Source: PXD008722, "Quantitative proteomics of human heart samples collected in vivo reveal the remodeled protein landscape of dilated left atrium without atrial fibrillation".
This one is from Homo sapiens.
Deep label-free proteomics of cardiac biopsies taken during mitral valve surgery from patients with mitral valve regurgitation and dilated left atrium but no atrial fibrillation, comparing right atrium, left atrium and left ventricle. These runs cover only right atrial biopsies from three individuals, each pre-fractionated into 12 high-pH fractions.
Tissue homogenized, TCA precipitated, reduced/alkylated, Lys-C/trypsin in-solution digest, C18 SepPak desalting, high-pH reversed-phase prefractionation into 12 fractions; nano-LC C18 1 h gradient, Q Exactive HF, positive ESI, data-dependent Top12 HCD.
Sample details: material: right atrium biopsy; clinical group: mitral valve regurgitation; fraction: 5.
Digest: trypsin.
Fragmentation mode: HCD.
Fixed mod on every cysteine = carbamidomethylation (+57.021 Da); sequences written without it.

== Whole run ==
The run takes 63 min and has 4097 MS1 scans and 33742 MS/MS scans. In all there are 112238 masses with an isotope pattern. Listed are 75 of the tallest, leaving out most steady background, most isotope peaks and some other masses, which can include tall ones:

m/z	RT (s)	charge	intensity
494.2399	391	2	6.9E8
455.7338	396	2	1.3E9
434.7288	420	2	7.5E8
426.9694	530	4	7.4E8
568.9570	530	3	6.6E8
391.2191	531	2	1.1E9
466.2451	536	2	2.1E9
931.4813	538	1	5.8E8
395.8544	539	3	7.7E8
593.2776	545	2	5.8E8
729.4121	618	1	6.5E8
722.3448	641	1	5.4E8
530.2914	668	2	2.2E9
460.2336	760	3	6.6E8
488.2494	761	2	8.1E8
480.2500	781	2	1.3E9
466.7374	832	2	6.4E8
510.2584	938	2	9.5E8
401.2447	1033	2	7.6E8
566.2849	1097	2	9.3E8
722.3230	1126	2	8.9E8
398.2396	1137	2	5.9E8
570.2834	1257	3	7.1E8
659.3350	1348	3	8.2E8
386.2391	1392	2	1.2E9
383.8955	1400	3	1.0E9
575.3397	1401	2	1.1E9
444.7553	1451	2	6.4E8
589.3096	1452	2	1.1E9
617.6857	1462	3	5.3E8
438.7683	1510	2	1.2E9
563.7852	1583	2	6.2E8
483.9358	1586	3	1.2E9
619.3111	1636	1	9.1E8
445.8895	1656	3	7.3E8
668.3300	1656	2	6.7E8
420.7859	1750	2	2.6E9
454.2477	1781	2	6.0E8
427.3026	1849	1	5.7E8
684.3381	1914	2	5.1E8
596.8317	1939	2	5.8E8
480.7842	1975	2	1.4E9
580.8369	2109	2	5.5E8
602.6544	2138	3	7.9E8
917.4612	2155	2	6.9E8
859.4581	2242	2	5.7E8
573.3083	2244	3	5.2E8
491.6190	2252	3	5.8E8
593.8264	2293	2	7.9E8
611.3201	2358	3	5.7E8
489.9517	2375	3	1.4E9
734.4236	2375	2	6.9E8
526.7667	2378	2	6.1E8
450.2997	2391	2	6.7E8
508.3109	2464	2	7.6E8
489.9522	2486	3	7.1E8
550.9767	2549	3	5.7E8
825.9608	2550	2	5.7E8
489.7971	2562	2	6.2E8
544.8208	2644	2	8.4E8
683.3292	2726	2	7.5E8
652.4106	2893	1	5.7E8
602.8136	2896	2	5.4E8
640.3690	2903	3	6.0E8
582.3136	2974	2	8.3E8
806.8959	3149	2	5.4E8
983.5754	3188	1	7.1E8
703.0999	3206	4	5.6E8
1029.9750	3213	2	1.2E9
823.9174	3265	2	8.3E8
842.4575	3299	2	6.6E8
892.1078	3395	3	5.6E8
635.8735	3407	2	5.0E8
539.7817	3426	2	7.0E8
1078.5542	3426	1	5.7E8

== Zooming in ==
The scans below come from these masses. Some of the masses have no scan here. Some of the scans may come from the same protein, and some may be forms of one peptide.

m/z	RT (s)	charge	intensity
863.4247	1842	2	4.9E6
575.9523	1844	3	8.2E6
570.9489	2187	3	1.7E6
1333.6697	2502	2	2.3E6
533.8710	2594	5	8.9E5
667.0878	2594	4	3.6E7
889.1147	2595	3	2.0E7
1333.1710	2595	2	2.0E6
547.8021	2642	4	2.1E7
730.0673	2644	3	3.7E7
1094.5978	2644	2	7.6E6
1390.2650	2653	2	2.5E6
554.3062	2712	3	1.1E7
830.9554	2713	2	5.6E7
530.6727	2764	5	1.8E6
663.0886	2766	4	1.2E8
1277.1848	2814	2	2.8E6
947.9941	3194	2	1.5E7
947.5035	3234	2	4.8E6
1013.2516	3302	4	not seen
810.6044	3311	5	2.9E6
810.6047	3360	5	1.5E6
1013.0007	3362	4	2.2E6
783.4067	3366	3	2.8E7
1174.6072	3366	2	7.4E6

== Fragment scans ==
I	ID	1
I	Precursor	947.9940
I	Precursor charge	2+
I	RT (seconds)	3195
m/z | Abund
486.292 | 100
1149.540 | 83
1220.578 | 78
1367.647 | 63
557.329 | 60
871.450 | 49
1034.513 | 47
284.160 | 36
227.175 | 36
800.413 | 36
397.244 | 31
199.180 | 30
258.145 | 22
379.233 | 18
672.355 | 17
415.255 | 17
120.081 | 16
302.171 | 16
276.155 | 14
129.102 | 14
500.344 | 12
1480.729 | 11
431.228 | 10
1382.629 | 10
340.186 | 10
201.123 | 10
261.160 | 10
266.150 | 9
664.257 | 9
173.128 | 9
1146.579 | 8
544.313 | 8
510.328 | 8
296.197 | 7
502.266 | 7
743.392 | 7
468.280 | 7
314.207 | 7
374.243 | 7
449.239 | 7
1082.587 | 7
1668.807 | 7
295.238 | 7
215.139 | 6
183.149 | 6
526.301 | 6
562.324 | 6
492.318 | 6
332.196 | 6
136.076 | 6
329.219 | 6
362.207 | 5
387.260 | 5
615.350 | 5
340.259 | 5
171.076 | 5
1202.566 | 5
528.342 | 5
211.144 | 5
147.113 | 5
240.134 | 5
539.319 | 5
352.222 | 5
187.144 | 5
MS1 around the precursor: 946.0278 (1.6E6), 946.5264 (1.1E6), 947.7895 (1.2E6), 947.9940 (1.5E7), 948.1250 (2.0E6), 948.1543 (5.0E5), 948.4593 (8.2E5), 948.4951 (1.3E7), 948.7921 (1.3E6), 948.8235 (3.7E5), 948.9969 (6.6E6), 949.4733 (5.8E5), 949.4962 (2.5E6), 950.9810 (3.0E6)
Annotation: 147.113 (y1 +K), 276.155 (y2 +E), 486.292 (y4 +PI), 557.329 (y5 +A), 672.355 (y6 +D), 743.392 (y7 +A), 800.413 (y8 +G), 871.450 (y9 +A), 1034.513 (y10 +Y), 1149.540 (y11 +N[Deamidated]), 1220.578 (y12 +A), 1367.647 (y13 +F), 1480.729 (y14 +L), 1668.807 (y16 +ST), 227.175 (b2 +LL), 314.207 (b3 +S), 415.255 (b4 +T), 528.342 (b5 +L), 129.102 (y1-H2O), 258.145 (y2-H2O), 468.280 (y4-H2O), 539.319 (y5-H2O), 1202.566 (y12-H2O), 296.197 (b3-H2O), 397.244 (b4-H2O), 510.328 (b5-H2O), 199.180 (a2), 387.260 (a4), 500.344 (a5), 173.128 (int(LS-CO)), 183.149 (int(PI-CO)), 187.144 (int(TL-CO)), 201.123 (int(LS)), 211.144 (int(PI)), 215.139 (int(TL)), 261.160 (int(LF)), 284.160 (int(LST-H2O)), 302.171 (int(LST)), 332.196 (int(LFA)), 340.186 (int(PIE)), 362.207 (int(TLF)), 449.239 (int(STLF)), 120.081 (Imm-F), 136.076 (Imm-Y)
Best hit: LLSTLFAN[Deamidated]YAGADAPIEK [near certain, 99%]

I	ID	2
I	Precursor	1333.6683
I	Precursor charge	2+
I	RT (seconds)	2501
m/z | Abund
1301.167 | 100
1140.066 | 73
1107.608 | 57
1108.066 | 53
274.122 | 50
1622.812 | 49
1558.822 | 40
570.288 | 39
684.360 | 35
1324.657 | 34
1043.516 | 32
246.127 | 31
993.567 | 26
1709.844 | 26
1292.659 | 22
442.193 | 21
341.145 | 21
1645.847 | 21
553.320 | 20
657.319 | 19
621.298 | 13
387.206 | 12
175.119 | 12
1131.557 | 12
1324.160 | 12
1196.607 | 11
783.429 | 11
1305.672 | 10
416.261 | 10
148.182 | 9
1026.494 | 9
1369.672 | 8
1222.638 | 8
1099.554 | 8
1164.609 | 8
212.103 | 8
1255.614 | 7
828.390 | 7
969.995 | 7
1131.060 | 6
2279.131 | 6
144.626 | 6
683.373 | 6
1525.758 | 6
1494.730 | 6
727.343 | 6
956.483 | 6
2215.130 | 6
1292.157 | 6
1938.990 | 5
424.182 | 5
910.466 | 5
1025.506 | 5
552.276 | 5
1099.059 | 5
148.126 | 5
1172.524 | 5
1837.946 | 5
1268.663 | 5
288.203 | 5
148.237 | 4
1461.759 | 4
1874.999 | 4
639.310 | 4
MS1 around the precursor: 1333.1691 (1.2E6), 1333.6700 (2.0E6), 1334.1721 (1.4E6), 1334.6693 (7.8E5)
Annotation: 175.119 (y1 +R), 288.203 (y2 +L), 416.261 (y3 +Q), 553.320 (y4 +H), 684.360 (y5 +M), 783.429 (y6 +V), 993.567 (y8 +PL), 1107.608 (y9 +N), 1222.638 (y10 +D), 1369.672 (y11 +M[Oxidation]), 1525.758 (y13 +GV), 1622.812 (y14 +P), 1709.844 (y15 +S), 1837.946 (y16 +K), 1938.990 (y17 +T), 969.995 (y17^2), 2279.131 (y20 +PNE), 1140.066 (y20^2), 1196.607 (y21^2 +I), 274.122 (b2 +CI), 387.206 (b3 +I), 727.343 (b6 +PNE), 828.390 (b7 +T), 956.483 (b8 +K), 1043.516 (b9 +S), 1305.672 (y11-CH4SO), 1461.759 (y13-CH4SO), 1558.822 (y14-CH4SO), 1645.847 (y15-CH4SO), 910.466 (y16-H2O^2), 1874.999 (y17-CH4SO), 2215.130 (y20-CH4SO), 1108.066 (y20-CH4SO^2), 1131.060 (y20-H2O^2), 1131.557 (y20-NH3^2), 1164.609 (y21-CH4SO^2), 1025.506 (b9-H2O), 1026.494 (b9-NH3), 1494.730 (b14-CH4SO), 246.127 (a2), 1301.167 (p-CH4SO^2), 1324.160 (p-H2O^2), 1324.657 (p-NH3^2), 212.103 (int(PN)), 341.145 (int(PNE)), 442.193 (int(PNET)), 570.288 (int(PNETK)), 657.319 (int(PNETKS))
Best hit: CIIPNETKSPGVM[Oxidation]DNPLVMHQLR via the M+1 peak [near certain, 99%]

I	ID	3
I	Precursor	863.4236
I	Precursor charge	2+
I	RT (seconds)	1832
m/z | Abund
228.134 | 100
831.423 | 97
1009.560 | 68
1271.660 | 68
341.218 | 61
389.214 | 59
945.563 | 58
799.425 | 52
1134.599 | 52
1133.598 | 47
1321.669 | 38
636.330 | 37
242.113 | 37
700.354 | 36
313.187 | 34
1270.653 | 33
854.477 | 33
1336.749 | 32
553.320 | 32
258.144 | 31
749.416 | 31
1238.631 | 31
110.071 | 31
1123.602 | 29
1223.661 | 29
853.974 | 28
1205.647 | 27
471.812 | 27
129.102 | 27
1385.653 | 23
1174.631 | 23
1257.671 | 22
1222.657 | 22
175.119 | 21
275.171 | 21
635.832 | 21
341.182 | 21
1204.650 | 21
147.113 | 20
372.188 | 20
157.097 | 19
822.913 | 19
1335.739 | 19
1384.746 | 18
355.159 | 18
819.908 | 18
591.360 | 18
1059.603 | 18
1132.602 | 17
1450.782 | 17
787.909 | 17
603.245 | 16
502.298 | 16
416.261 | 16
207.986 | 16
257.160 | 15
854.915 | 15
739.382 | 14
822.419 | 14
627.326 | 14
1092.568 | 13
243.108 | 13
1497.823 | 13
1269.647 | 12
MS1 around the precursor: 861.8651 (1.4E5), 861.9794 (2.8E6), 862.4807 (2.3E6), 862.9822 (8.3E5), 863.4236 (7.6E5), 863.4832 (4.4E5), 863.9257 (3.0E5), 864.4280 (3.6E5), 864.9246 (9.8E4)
Annotation: 175.119 (y1 +R), 416.261 (y3 +QL), 553.320 (y4 +H), 700.354 (y5 +M[Oxidation]), 799.425 (y6 +V), 1009.560 (y8 +PL), 1123.602 (y9 +N), 1238.631 (y10 +D), 1385.653 (y11 +M[Oxidation]), 819.908 (y14^2 +PGV), 242.113 (b3 +SPG), 341.182 (b4 +V), 603.245 (b6 +M[Oxidation]D), 945.563 (y8-CH4SO), 1059.603 (y9-CH4SO), 1174.631 (y10-CH4SO), 1321.669 (y11-CH4SO), 787.909 (y14-CH4SO^2), 157.097 (a2), 313.187 (a4), 831.423 (p-CH4SO^2), 854.915 (p-NH3^2), 110.071 (Imm-H)
Best hit: SPGVM[Oxidation]DNPLVM[Oxidation]HQLR [near certain, 99%]
Probable second peptide in the scan: VQLLHSQNTSLINQK, charge 2, m/z 861.98; its peaks: 147.113 (y1), 228.134 (b2), 275.171 (y2), 341.218 (b3), 389.214 (y3), 502.298 (y4), 591.360 (b5), 1132.602 (y10), 1269.647 (y11)

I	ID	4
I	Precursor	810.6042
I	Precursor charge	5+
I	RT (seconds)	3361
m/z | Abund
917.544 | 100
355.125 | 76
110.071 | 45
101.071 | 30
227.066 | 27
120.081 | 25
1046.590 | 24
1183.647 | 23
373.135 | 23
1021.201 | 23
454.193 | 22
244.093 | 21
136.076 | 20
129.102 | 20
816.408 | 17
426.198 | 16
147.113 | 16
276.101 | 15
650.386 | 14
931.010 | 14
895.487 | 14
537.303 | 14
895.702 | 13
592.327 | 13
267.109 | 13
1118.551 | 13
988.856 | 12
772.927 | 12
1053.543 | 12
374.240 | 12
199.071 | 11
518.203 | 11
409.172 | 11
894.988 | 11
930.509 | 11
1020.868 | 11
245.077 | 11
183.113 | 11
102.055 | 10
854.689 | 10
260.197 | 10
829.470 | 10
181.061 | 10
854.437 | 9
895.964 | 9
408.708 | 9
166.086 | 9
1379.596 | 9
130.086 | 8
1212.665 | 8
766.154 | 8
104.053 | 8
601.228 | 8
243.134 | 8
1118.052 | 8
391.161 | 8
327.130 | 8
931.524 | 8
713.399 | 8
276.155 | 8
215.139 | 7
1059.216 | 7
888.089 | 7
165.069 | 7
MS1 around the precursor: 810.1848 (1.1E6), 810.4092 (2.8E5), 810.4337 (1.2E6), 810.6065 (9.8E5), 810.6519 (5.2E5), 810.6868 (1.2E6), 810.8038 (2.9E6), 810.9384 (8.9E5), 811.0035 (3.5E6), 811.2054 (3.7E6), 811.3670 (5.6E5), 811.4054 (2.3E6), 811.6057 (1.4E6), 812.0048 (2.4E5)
Annotation: 147.113 (y1 +K), 260.197 (y2 +L), 374.240 (y3 +N), 537.303 (y4 +Y), 650.386 (y5 +L), 917.544 (y8 +PAV), 1046.590 (y9 +E), 1183.647 (y10 +H), 592.327 (y10^2), 772.927 (y13^2 +TFL), 829.470 (y14^2 +L), 894.988 (y15^2 +M), 930.509 (y16^2 +A), 1053.543 (y18^2 +DM), 1118.052 (y19^2 +E), 1020.868 (y26^3), 245.077 (b2 +ED), 373.135 (b3 +Q), 129.102 (y1-H2O), 130.086 (y1-NH3), 713.399 (y12-H2O^2), 227.066 (b2-H2O), 355.125 (b3-H2O), 454.193 (b4-H2O), 601.228 (b5-H2O), 102.055 (a1), 215.139 (int(LT)), 243.134 (int(IE)), 244.093 (int(DQ)), 267.109 (int(HE)), 276.101 (int(M[Oxidation]Q)), 518.203 (int(M[Oxidation]QQN)), 101.071 (Imm-Q), 104.053 (Imm-M), 110.071 (Imm-H), 120.081 (Imm-F), 136.076 (Imm-Y), 895.487 (y15^2 isotope), 931.010 (y16^2 isotope), 1021.201 (y26^3 isotope), 1118.551 (y19^2 isotope)
Best hit: EDQVM[Oxidation]QQNPPKFDKIEDMAMLTFLHEPAVLYNLK [near certain, 98%]

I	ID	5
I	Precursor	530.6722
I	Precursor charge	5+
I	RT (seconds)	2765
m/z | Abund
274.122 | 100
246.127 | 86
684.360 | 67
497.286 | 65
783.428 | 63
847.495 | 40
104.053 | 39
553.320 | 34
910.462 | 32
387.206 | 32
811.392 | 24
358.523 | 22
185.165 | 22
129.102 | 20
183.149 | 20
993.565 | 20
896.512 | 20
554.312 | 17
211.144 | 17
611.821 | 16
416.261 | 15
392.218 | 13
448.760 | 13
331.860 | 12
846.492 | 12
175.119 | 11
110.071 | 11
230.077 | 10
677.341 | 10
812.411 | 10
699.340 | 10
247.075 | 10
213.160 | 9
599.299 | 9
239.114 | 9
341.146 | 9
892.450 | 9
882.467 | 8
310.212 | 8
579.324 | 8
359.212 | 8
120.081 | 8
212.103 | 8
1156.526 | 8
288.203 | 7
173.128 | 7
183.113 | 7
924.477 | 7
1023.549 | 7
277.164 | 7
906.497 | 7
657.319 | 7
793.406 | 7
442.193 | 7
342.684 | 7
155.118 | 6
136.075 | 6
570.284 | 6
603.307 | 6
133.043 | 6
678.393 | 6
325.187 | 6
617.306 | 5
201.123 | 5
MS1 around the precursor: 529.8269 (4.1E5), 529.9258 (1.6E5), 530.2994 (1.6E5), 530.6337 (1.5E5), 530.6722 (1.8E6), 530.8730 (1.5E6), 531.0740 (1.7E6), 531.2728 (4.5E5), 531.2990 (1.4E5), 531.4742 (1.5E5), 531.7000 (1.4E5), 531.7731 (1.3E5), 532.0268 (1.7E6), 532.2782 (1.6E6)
Compared with scan 3, this peptide measures about 923.49 Da heavier. Recurring here: that scan's y1, y3 and y4.
Annotation: 175.119 (y1 +R), 288.203 (y2 +L), 416.261 (y3 +Q), 553.320 (y4 +H), 277.164 (y4^2), 684.360 (y5 +M), 342.684 (y5^2), 783.428 (y6 +V), 392.218 (y6^2), 896.512 (y7 +L), 448.760 (y7^2), 993.565 (y8 +P), 497.286 (y8^2), 331.860 (y8^3), 554.312 (y9^2 +N), 611.821 (y10^2 +D), 677.341 (y11^2 +M), 274.122 (b2 +CI), 387.206 (b3 +I), 599.299 (b11^2), 603.307 (y10-NH3^2), 133.043 (a1), 246.127 (a2), 359.212 (a3), 183.149 (int(IP-CO)), 185.165 (int(LV-CO)), 211.144 (int(IP)), 212.103 (int(PN)), 213.160 (int(LV)), 230.077 (int(DN)), 247.075 (int(MD)), 310.212 (int(PLV)), 325.187 (int(IPN)), 341.146 (int(PNE)), 442.193 (int(PNET)), 570.284 (int(PNETK)), 657.319 (int(PNETKS)), 104.053 (Imm-M), 110.071 (Imm-H)
Best hit: CIIPNETKSPGVMDNPLVMHQLR [near certain, 99%]

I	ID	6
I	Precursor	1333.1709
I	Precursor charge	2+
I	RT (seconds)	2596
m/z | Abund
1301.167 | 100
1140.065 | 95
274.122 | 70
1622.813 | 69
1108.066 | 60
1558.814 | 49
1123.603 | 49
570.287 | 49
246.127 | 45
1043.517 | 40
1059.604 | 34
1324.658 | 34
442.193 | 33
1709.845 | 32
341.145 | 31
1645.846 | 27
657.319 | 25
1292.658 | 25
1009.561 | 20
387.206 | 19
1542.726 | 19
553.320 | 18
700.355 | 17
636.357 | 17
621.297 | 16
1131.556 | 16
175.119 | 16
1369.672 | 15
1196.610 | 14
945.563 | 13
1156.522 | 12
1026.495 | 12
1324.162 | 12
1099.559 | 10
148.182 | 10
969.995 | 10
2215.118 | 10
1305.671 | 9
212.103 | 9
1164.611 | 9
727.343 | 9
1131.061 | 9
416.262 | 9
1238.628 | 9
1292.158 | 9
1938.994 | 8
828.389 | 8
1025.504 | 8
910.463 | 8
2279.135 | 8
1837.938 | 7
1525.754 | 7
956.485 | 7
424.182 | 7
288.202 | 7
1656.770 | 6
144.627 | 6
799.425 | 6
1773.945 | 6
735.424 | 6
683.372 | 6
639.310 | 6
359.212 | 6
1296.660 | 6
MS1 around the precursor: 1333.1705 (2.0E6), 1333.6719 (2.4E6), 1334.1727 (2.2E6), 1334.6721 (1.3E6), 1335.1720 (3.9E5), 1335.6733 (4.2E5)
Compared with scan 5, the neutral mass is about 16.00 Da heavier. Shared peaks include that scan's b2, b3, y1, y2, y3 and y4. Moved by the same mass: scan 5's y5 to 700.355, y6 to 799.425, y8 to 1009.561.
Annotation: 175.119 (y1 +R), 288.202 (y2 +L), 416.262 (y3 +Q), 553.320 (y4 +H), 700.355 (y5 +M[Oxidation]), 799.425 (y6 +V), 1009.561 (y8 +PL), 1123.603 (y9 +N), 1238.628 (y10 +D), 1369.672 (y11 +M), 1525.754 (y13 +GV), 1622.813 (y14 +P), 1709.845 (y15 +S), 1837.938 (y16 +K), 1938.994 (y17 +T), 969.995 (y17^2), 2279.135 (y20 +PNE), 1140.065 (y20^2), 1196.610 (y21^2 +I), 274.122 (b2 +CI), 387.206 (b3 +I), 727.343 (b6 +PNE), 828.389 (b7 +T), 956.485 (b8 +K), 1043.517 (b9 +S), 1296.660 (b12 +PGV), 1542.726 (b14 +MD), 1656.770 (b15 +N), 636.357 (y5-CH4SO), 735.424 (y6-CH4SO), 945.563 (y8-CH4SO), 1059.604 (y9-CH4SO), 1305.671 (y11-CH4SO), 1558.814 (y14-CH4SO), 1645.846 (y15-CH4SO), 1773.945 (y16-CH4SO), 910.463 (y16-H2O^2), 2215.118 (y20-CH4SO), 1108.066 (y20-CH4SO^2), 1131.061 (y20-H2O^2), 1131.556 (y20-NH3^2), 1164.611 (y21-CH4SO^2), 1025.504 (b9-H2O), 1026.495 (b9-NH3), 246.127 (a2), 359.212 (a3), 1301.167 (p-CH4SO^2), 1324.162 (p-H2O^2), 1324.658 (p-NH3^2), 212.103 (int(PN)), 341.145 (int(PNE)), 442.193 (int(PNET)), 570.287 (int(PNETK)), 657.319 (int(PNETKS))
Best hit: CIIPNETKSPGVMDNPLVM[Oxidation]HQLR [near certain, 99%]

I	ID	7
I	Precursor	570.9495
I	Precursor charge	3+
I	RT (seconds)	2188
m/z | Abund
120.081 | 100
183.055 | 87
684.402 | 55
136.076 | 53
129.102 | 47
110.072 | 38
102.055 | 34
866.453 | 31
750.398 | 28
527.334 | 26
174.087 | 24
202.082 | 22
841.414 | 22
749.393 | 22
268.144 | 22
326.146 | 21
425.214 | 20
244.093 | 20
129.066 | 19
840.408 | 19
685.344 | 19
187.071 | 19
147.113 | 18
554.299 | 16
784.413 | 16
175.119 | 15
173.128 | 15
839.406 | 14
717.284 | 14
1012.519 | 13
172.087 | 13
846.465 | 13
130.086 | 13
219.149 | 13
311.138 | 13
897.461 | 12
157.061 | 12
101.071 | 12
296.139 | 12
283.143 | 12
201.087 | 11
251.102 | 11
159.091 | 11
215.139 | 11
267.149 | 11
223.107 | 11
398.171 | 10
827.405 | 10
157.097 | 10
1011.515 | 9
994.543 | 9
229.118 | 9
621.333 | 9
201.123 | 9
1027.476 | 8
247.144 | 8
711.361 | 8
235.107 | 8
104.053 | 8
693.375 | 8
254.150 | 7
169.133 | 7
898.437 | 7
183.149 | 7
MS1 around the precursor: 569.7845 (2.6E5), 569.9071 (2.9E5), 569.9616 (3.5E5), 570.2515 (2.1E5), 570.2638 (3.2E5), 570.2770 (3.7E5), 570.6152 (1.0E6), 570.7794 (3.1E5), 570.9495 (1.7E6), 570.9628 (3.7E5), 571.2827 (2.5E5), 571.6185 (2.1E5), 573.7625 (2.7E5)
Annotation: 175.119 (y1 +R), 554.299 (y4 +HQ[Deamidated]L), 685.344 (y5 +M), 784.413 (y6 +V), 994.543 (y8 +PL), 201.087 (b2 +SP[Oxidation]), 717.284 (b7), 104.053 (Imm-M), 110.072 (Imm-H)
Best hit: SP[Oxidation]GVMDNPLVMHQ[Deamidated]LR [toss-up, 45%]; SPGVM[Oxidation]DNPLVMHQ[Deamidated]LR [long shot, 10%]

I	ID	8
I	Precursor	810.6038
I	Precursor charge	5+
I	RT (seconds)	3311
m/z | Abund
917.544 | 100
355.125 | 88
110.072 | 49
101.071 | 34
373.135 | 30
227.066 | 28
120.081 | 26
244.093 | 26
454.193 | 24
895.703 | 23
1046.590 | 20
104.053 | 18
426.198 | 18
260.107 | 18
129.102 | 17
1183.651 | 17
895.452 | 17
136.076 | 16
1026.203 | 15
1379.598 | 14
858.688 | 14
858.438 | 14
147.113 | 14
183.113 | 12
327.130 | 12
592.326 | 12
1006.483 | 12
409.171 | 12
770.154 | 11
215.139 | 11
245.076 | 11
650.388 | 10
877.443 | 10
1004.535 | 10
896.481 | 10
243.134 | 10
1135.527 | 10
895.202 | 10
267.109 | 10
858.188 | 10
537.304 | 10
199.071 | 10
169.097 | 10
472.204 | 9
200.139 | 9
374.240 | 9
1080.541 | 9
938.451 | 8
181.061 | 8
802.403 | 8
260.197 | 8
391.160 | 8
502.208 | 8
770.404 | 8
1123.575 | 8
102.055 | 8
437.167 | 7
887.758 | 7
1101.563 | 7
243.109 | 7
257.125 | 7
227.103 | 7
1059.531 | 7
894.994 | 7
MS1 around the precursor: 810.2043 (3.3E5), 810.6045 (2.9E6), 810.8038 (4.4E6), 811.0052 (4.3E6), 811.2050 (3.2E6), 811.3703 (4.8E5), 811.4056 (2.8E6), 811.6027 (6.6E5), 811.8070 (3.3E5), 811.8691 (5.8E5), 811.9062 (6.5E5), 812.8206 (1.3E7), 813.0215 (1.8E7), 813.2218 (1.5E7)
Annotation: 147.113 (y1 +K), 260.197 (y2 +L), 374.240 (y3 +N), 537.304 (y4 +Y), 650.388 (y5 +L), 917.544 (y8 +PAV), 1046.590 (y9 +E), 1183.651 (y10 +H), 592.326 (y10^2), 894.994 (y15^2), 1026.203 (y26^3), 245.076 (b2 +ED), 373.135 (b3 +Q), 472.204 (b4 +V), 129.102 (y1-H2O), 227.066 (b2-H2O), 355.125 (b3-H2O), 454.193 (b4-H2O), 102.055 (a1), 169.097 (int(PA)), 215.139 (int(LT)), 227.103 (int(EP)), 243.109 (int(QN)), 243.134 (int(IE)), 244.093 (int(DQ)), 257.125 (int(QQ)), 260.107 (int(MQ)), 267.109 (int(HE)), 502.208 (int(MQQN)), 101.071 (Imm-Q), 104.053 (Imm-M), 110.072 (Imm-H), 120.081 (Imm-F), 136.076 (Imm-Y)
Best hit: EDQVMQQNPPKFDKIEDM[Oxidation]AMLTFLHEPAVLYNLK [toss-up, 50%]; EDQVM[Oxidation]QQNPPKFDKIEDMAMLTFLHEPAVLYNLK [long shot, 30%]; EDQVMQQNPPKFDKIEDMAM[Oxidation]LTFLHEPAVLYNLK [long shot, 10%]

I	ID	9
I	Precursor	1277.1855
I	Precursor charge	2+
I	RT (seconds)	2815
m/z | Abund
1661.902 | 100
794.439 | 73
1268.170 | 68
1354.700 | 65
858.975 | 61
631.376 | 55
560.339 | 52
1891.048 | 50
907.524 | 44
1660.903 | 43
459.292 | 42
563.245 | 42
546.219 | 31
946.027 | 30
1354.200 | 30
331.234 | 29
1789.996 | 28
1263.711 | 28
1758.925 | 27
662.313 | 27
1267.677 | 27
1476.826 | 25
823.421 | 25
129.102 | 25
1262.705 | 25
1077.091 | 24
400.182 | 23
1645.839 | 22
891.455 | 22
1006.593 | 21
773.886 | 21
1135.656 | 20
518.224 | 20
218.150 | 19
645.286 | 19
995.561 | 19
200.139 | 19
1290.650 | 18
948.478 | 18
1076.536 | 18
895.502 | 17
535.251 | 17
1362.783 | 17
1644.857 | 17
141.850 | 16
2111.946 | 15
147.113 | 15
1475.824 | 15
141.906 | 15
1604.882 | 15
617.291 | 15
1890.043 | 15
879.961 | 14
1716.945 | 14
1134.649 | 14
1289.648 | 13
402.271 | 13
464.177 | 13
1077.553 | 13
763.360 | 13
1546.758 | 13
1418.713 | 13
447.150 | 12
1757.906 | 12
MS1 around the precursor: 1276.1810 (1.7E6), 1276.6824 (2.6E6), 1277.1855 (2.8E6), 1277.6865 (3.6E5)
Annotation: 147.113 (y1 +K), 218.150 (y2 +A), 331.234 (y3 +L), 402.271 (y4 +A), 459.292 (y5 +G), 560.339 (y6 +T), 631.376 (y7 +A), 794.439 (y8 +Y), 907.524 (y9 +I), 1006.593 (y10 +V), 1134.649 (y11 +Q), 1263.711 (y12 +Q[Deamidated]), 1362.783 (y13 +V), 1476.826 (y14 +N), 1604.882 (y15 +Q), 1661.902 (y16 +G), 1789.996 (y17 +K), 895.502 (y17^2), 1891.048 (y18 +T), 946.027 (y18^2), 995.561 (y19^2 +V), 1077.091 (y20^2 +Y), 400.182 (b4), 563.245 (b5 +Y), 662.313 (b6 +V), 763.360 (b7 +T), 891.455 (b8 +K), 948.478 (b9 +G), 1076.536 (b10 +Q), 1289.648 (b12 +NV), 1418.713 (b13 +Q[Deamidated]), 1546.758 (b14 +Q), 773.886 (b14^2), 1645.839 (b15 +V), 823.421 (b15^2), 1758.925 (b16 +I), 879.961 (b16^2), 200.139 (y2-H2O), 1644.857 (y16-NH3), 546.219 (b5-NH3), 645.286 (b6-NH3), 129.102 (a2), 535.251 (a5), 1267.677 (p-H2O^2), 1268.170 (p-NH3^2), 464.177 (int(GNEY)), 1135.656 (y11 isotope), 1290.650 (b12 isotope)
Best hit: VGNEYVTKGQNVQ[Deamidated]QVIYATGALAK via the M+1 peak [likely, 75%]; VGNEYVTKGQN[Deamidated]VQQVIYATGALAK via the M+1 peak [long shot, 10%]

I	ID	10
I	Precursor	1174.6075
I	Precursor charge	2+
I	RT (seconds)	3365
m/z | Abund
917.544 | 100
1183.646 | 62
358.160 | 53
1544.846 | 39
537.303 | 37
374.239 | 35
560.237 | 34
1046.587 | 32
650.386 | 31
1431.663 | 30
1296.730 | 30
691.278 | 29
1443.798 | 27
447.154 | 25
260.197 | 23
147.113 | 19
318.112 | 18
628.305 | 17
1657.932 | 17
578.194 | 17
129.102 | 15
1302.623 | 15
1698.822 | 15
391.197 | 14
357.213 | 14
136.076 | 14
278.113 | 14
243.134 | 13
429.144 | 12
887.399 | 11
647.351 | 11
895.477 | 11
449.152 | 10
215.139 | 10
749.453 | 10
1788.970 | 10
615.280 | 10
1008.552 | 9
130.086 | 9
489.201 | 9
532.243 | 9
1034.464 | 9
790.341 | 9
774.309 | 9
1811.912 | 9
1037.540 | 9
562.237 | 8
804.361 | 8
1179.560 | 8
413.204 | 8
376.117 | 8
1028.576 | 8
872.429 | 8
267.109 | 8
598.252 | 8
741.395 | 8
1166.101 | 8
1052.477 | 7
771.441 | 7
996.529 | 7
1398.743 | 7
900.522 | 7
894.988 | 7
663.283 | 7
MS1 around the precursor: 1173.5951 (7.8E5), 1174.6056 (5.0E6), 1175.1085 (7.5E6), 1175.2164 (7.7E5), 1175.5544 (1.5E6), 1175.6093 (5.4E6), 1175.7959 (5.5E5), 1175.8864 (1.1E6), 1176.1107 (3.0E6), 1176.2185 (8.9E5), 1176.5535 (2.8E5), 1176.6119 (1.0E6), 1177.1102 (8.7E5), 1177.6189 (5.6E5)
Relative to scan 4, the neutral mass is about 1700.78 Da lighter. Recurring here: that scan's y2, y3, y4, y5, y8, y9, y10 and y15^2.
Annotation: 147.113 (y1 +K), 260.197 (y2 +L), 374.239 (y3 +N), 537.303 (y4 +Y), 650.386 (y5 +L), 749.453 (y6 +V), 917.544 (y8 +PA), 1046.587 (y9 +E), 1183.646 (y10 +H), 1296.730 (y11 +L), 1443.798 (y12 +F), 1544.846 (y13 +T), 1657.932 (y14 +L), 1788.970 (y15 +M), 894.988 (y15^2), 243.134 (b2 +IE), 358.160 (b3 +D), 489.201 (b4 +M), 560.237 (b5 +A), 691.278 (b6 +M), 804.361 (b7 +L), 1052.477 (b9 +TF), 1302.623 (b11 +LH), 1431.663 (b12 +E), 1698.822 (b15 +PAV), 1811.912 (b16 +L), 129.102 (y1-H2O), 130.086 (y1-NH3), 357.213 (y3-NH3), 900.522 (y8-NH3), 1028.576 (y9-H2O), 887.399 (b8-H2O), 1034.464 (b9-H2O), 215.139 (a2), 532.243 (a5), 663.283 (a6), 1166.101 (p-NH3^2), 267.109 (int(HE)), 278.113 (int(YN)), 318.112 (int(DMA)), 376.117 (int(EDM)), 391.197 (int(LYN)), 447.154 (int(EDMA)), 449.152 (int(DMAM)), 136.076 (Imm-Y)
Best hit: IEDMAMLTFLHEPAVLYNLK [near certain, 99%]

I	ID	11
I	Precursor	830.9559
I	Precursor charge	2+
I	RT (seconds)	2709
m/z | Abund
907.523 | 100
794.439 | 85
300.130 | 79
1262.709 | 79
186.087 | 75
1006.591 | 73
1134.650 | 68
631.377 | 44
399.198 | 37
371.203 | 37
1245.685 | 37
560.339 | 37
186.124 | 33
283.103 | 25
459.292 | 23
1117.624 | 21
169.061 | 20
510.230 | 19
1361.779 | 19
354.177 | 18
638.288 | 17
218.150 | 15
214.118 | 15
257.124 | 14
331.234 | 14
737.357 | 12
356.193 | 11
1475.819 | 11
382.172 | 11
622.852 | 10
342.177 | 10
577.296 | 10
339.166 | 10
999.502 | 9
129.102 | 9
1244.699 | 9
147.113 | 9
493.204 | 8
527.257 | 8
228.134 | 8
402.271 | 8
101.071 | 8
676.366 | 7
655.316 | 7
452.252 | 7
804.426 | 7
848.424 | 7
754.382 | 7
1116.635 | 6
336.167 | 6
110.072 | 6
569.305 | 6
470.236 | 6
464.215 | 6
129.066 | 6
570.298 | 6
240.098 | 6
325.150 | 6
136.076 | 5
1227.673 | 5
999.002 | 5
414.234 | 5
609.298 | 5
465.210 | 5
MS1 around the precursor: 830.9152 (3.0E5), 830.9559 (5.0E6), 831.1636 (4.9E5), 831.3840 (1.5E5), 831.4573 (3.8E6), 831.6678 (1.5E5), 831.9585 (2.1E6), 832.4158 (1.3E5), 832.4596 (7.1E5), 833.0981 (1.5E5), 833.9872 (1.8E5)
Annotation: 147.113 (y1 +K), 218.150 (y2 +A), 331.234 (y3 +L), 402.271 (y4 +A), 459.292 (y5 +G), 560.339 (y6 +T), 631.377 (y7 +A), 794.439 (y8 +Y), 907.523 (y9 +I), 1006.591 (y10 +V), 1134.650 (y11 +Q), 1262.709 (y12 +Q), 1361.779 (y13 +V), 1475.819 (y14 +N), 186.087 (b2 +GQ), 300.130 (b3 +N), 399.198 (b4 +V), 527.257 (b5 +Q), 655.316 (b6 +Q), 754.382 (b7 +V), 129.102 (y1-H2O), 1116.635 (y11-H2O), 1117.624 (y11-NH3), 1244.699 (y12-H2O), 1245.685 (y12-NH3), 622.852 (y12-H2O^2), 169.061 (b2-NH3), 283.103 (b3-NH3), 382.172 (b4-NH3), 510.230 (b5-NH3), 638.288 (b6-NH3), 737.357 (b7-NH3), 371.203 (a4), 129.066 (int(GA)), 186.124 (int(NV-CO)), 214.118 (int(NV)), 228.134 (int(VQ)), 257.124 (int(QQ)), 342.177 (int(QNV)), 356.193 (int(VQQ)), 470.236 (int(QNVQ)), 101.071 (Imm-Q), 136.076 (Imm-Y)
Best hit: GQNVQQVIYATGALAK [near certain, 99%]

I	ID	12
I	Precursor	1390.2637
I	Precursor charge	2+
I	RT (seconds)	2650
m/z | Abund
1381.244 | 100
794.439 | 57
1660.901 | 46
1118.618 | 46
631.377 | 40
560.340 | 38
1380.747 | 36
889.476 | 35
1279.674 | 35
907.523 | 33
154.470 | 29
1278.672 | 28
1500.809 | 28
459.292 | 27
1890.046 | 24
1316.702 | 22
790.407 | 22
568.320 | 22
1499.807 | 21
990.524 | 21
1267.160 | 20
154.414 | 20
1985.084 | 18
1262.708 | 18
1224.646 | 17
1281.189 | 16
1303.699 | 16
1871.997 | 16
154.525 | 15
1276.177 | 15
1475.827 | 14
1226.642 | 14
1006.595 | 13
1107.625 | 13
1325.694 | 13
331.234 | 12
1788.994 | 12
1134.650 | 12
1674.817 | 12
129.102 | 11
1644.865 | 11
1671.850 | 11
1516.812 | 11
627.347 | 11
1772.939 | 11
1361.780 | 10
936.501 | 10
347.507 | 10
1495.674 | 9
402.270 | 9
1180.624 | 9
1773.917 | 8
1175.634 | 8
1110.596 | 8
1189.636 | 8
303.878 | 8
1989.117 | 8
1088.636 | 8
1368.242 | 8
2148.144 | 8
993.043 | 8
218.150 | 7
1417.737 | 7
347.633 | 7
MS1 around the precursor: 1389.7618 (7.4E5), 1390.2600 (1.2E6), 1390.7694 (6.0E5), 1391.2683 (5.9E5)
Annotation: 218.150 (y2 +AK), 331.234 (y3 +L), 402.270 (y4 +A), 459.292 (y5 +G), 560.340 (y6 +T), 631.377 (y7 +A), 794.439 (y8 +Y), 907.523 (y9 +I), 1006.595 (y10 +V), 1134.650 (y11 +Q), 1262.708 (y12 +Q), 1361.780 (y13 +V), 1475.827 (y14 +N), 1660.901 (y16 +GQ), 1788.994 (y17 +K), 1890.046 (y18 +T), 1989.117 (y19 +V), 1226.642 (y23^2), 1276.177 (y24^2 +V), 627.347 (b6), 790.407 (b7 +Y), 889.476 (b8 +V), 990.524 (b9 +T), 1118.618 (b10 +K), 1175.634 (b11 +G), 1303.699 (b12 +Q), 1417.737 (b13 +N), 1516.812 (b14 +V), 1644.865 (b15 +Q), 1772.939 (b16 +Q), 1871.997 (b17 +V), 936.501 (b17^2), 1985.084 (b18 +I), 993.043 (b18^2), 2148.144 (b19 +Y), 1224.646 (b23^2), 1281.189 (b24^2 +L), 1316.702 (b25^2 +A), 129.102 (y1-H2O), 1180.624 (b22-NH3^2), 1380.747 (p-H2O^2), 1381.244 (p-NH3^2)
Best hit: VKVGNEYVTKGQNVQQVIYATGALAK via the M+1 peak [near certain, 98%]

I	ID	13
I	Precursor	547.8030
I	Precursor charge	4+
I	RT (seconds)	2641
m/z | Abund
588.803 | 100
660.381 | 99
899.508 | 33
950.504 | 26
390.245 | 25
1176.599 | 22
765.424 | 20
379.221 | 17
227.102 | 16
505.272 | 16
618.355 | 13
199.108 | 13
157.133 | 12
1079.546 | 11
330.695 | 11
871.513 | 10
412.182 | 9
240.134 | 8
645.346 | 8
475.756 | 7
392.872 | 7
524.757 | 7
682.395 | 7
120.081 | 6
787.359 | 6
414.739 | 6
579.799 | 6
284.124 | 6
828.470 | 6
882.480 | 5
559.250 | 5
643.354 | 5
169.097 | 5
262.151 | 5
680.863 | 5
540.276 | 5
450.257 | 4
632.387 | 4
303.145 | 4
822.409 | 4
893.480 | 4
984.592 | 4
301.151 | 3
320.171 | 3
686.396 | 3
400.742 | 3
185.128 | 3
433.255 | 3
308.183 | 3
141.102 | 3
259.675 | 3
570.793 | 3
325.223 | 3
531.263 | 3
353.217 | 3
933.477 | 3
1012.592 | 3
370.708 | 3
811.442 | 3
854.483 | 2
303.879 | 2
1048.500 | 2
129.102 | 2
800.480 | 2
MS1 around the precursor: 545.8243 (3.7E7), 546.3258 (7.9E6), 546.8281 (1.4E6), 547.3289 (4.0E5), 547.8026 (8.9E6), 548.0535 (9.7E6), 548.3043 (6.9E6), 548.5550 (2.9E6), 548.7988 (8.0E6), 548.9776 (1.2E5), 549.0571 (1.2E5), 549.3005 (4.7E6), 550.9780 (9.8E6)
Annotation: 390.245 (y3 +SRK), 505.272 (y4 +D), 169.097 (y4^3), 618.355 (y5 +I), 765.424 (y6 +F), 893.480 (y7 +Q), 950.504 (y8 +G), 475.756 (y8^2), 1079.546 (y9 +E), 540.276 (y9^2), 1176.599 (y10 +P), 588.803 (y10^2), 392.872 (y10^3), 645.346 (y11^2 +I), 680.863 (y12^2 +A), 320.171 (b2 +YR), 433.255 (b3 +I), 660.381 (b5 +LN), 330.695 (b5^2), 379.221 (b6^2 +P), 828.470 (b7 +A), 414.739 (b7^2), 899.508 (b8 +A), 450.257 (b8^2), 1012.592 (b9 +I), 129.102 (y1-H2O), 933.477 (y8-NH3), 579.799 (y10-H2O^2), 303.145 (b2-NH3), 643.354 (b5-NH3), 370.708 (b6-NH3^2), 811.442 (b7-NH3), 882.480 (b8-NH3), 632.387 (a5), 800.480 (a7), 871.513 (a8), 984.592 (a9), 157.133 (int(AI-CO)), 185.128 (int(AI)), 199.108 (int(PE-CO)), 227.102 (int(PE)), 240.134 (int(PAA)), 284.124 (int(PEG)), 353.217 (int(PAAI)), 412.182 (int(PEGQ)), 559.250 (int(PEGQF)), 120.081 (Imm-F)
Best hit: YRILNPAAIPEGQFIDSRK [near certain, 99%]

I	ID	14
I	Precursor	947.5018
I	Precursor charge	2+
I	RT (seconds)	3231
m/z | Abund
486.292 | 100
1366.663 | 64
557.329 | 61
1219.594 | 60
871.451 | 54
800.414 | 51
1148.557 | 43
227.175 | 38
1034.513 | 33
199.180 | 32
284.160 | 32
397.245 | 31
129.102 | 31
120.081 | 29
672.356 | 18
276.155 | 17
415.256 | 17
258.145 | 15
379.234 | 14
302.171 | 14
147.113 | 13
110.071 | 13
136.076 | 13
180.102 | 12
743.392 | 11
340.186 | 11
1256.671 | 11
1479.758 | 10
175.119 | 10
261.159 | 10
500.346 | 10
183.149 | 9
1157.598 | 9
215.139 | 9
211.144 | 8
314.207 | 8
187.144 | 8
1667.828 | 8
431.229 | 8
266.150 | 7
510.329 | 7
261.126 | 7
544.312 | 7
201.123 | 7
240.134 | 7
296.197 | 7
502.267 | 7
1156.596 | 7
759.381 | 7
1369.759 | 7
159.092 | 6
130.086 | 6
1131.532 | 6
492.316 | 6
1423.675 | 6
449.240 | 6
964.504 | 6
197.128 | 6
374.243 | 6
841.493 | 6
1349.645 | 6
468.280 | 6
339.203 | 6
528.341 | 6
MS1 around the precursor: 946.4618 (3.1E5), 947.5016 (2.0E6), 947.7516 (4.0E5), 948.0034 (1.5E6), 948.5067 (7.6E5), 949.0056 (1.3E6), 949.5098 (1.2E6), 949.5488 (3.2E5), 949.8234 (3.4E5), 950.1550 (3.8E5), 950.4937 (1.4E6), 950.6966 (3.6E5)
Relative to scan 1, this peptide measures about 0.98 Da lighter. The peaks in common include that scan's y2, y4, y5, y6, y7, y8, y9 and y10. Moved by the same mass: scan 1's y11 to 1148.557, y12 to 1219.594, y13 to 1366.663, y14 to 1479.758, y16 to 1667.828.
Annotation: 147.113 (y1 +K), 276.155 (y2 +E), 486.292 (y4 +PI), 557.329 (y5 +A), 672.356 (y6 +D), 743.392 (y7 +A), 800.414 (y8 +G), 871.451 (y9 +A), 1034.513 (y10 +Y), 1148.557 (y11 +N), 1219.594 (y12 +A), 1366.663 (y13 +F), 1479.758 (y14 +L), 1667.828 (y16 +ST), 227.175 (b2 +LL), 314.207 (b3 +S), 415.256 (b4 +T), 528.341 (b5 +L), 129.102 (y1-H2O), 130.086 (y1-NH3), 258.145 (y2-H2O), 468.280 (y4-H2O), 1131.532 (y11-NH3), 1349.645 (y13-NH3), 296.197 (b3-H2O), 397.245 (b4-H2O), 510.329 (b5-H2O), 199.180 (a2), 500.346 (a5), 183.149 (int(PI-CO)), 187.144 (int(TL-CO)), 197.128 (int(TL-H2O)), 201.123 (int(LS)), 211.144 (int(PI)), 215.139 (int(TL)), 261.159 (int(LF)), 284.160 (int(LST-H2O)), 302.171 (int(LST)), 340.186 (int(PIE)), 449.240 (int(STLF)), 120.081 (Imm-F), 136.076 (Imm-Y)
Best hit: LLSTLFANYAGADAPIEK [near certain, 99%]

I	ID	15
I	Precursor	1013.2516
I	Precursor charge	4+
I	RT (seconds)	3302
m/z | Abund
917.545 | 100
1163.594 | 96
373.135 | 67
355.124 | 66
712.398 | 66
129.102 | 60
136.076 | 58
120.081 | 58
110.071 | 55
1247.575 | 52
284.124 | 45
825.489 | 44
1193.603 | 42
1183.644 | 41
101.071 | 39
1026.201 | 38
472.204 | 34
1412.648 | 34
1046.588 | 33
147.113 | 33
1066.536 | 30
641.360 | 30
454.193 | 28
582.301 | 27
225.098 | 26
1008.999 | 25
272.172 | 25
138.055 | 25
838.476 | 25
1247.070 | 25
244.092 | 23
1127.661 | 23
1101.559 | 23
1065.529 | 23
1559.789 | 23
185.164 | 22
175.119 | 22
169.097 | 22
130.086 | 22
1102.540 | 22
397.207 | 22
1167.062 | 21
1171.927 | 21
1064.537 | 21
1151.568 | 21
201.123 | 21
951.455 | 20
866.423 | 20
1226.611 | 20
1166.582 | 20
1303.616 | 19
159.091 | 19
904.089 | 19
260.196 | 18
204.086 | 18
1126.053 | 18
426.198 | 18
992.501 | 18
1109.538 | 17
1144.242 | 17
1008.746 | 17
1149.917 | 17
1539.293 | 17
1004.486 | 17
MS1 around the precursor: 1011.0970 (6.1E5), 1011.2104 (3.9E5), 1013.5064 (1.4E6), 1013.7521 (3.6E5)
Annotation: 147.113 (y1 +K), 260.196 (y2 +L), 917.545 (y8), 1046.588 (y9 +E), 1183.644 (y10 +H), 1126.053 (y19^2), 1026.201 (y26^3), 373.135 (b3 +EDQ), 472.204 (b4 +V), 129.102 (y1-H2O), 130.086 (y1-NH3), 355.124 (b3-H2O), 454.193 (b4-H2O), 1008.746 (p-NH3^4), 397.207 (int(EPAV)), 101.071 (Imm-Q), 110.071 (Imm-H), 120.081 (Imm-F), 136.076 (Imm-Y), 1008.999 (p-NH3^4 isotope)
Best hit: EDQVMQQNPPKFDKIEDMAM[Oxidation]LTFLHEPAVLYNLK via the M+1 peak [toss-up, 40%]; EDQVMQQNPPKFDKIEDM[Oxidation]AMLTFLHEPAVLYNLK via the M+1 peak [long shot, 35%]

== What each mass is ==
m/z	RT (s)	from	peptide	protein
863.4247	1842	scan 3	SPGVM[Oxidation]DNPLVM[Oxidation]HQLR	MYH7
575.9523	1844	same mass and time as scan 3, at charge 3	SPGVM[Oxidation]DNPLVM[Oxidation]HQLR	MYH7
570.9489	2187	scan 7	SP[Oxidation]GVMDNPLVMHQ[Deamidated]LR (only a guess)	MYH7, if the peptide is right
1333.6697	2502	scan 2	CIIPNETKSPGVM[Oxidation]DNPLVMHQLR via the M+1 peak	MYH7
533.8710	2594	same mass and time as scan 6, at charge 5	CIIPNETKSPGVMDNPLVM[Oxidation]HQLR	MYH7
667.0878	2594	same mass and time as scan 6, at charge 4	CIIPNETKSPGVMDNPLVM[Oxidation]HQLR	MYH7
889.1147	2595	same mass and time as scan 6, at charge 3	CIIPNETKSPGVMDNPLVM[Oxidation]HQLR	MYH7
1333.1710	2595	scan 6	CIIPNETKSPGVMDNPLVM[Oxidation]HQLR	MYH7
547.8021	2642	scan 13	YRILNPAAIPEGQFIDSRK	MYH7
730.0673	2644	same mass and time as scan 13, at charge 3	YRILNPAAIPEGQFIDSRK	MYH7
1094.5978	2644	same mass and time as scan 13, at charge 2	YRILNPAAIPEGQFIDSRK	MYH7
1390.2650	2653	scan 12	VKVGNEYVTKGQNVQQVIYATGALAK via the M+1 peak	MYH7
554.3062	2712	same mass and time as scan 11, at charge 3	GQNVQQVIYATGALAK	MYH7
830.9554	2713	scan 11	GQNVQQVIYATGALAK	MYH7
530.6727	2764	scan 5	CIIPNETKSPGVMDNPLVMHQLR	MYH7
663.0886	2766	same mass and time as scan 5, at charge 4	CIIPNETKSPGVMDNPLVMHQLR	MYH7
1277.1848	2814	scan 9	VGNEYVTKGQNVQ[Deamidated]QVIYATGALAK via the M+1 peak (uncertain)	MYH7
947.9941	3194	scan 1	LLSTLFAN[Deamidated]YAGADAPIEK	MYH7
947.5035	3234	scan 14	LLSTLFANYAGADAPIEK	MYH7
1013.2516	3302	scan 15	EDQVMQQNPPKFDKIEDMAM[Oxidation]LTFLHEPAVLYNLK via the M+1 peak (only a guess)	MYH7, if the peptide is right
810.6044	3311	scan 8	EDQVMQQNPPKFDKIEDM[Oxidation]AMLTFLHEPAVLYNLK (site uncertain)	MYH7
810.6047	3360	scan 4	EDQVM[Oxidation]QQNPPKFDKIEDMAMLTFLHEPAVLYNLK	MYH7
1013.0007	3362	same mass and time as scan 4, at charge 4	EDQVM[Oxidation]QQNPPKFDKIEDMAMLTFLHEPAVLYNLK	MYH7
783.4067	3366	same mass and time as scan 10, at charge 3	IEDMAMLTFLHEPAVLYNLK	MYH7
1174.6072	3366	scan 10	IEDMAMLTFLHEPAVLYNLK	MYH7

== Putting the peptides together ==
- Scans 1, 2, 3, 4, 5, 6, 8, 9, 10, 11, 12, 13 and 14: 9 peptides of Myosin-7 (MYH7, P12883). These scans cover residues 73-106, 404-429, 616-633, 672-694 and 722-740 of its 1935 residues. Scans 7 and 15 may belong here too.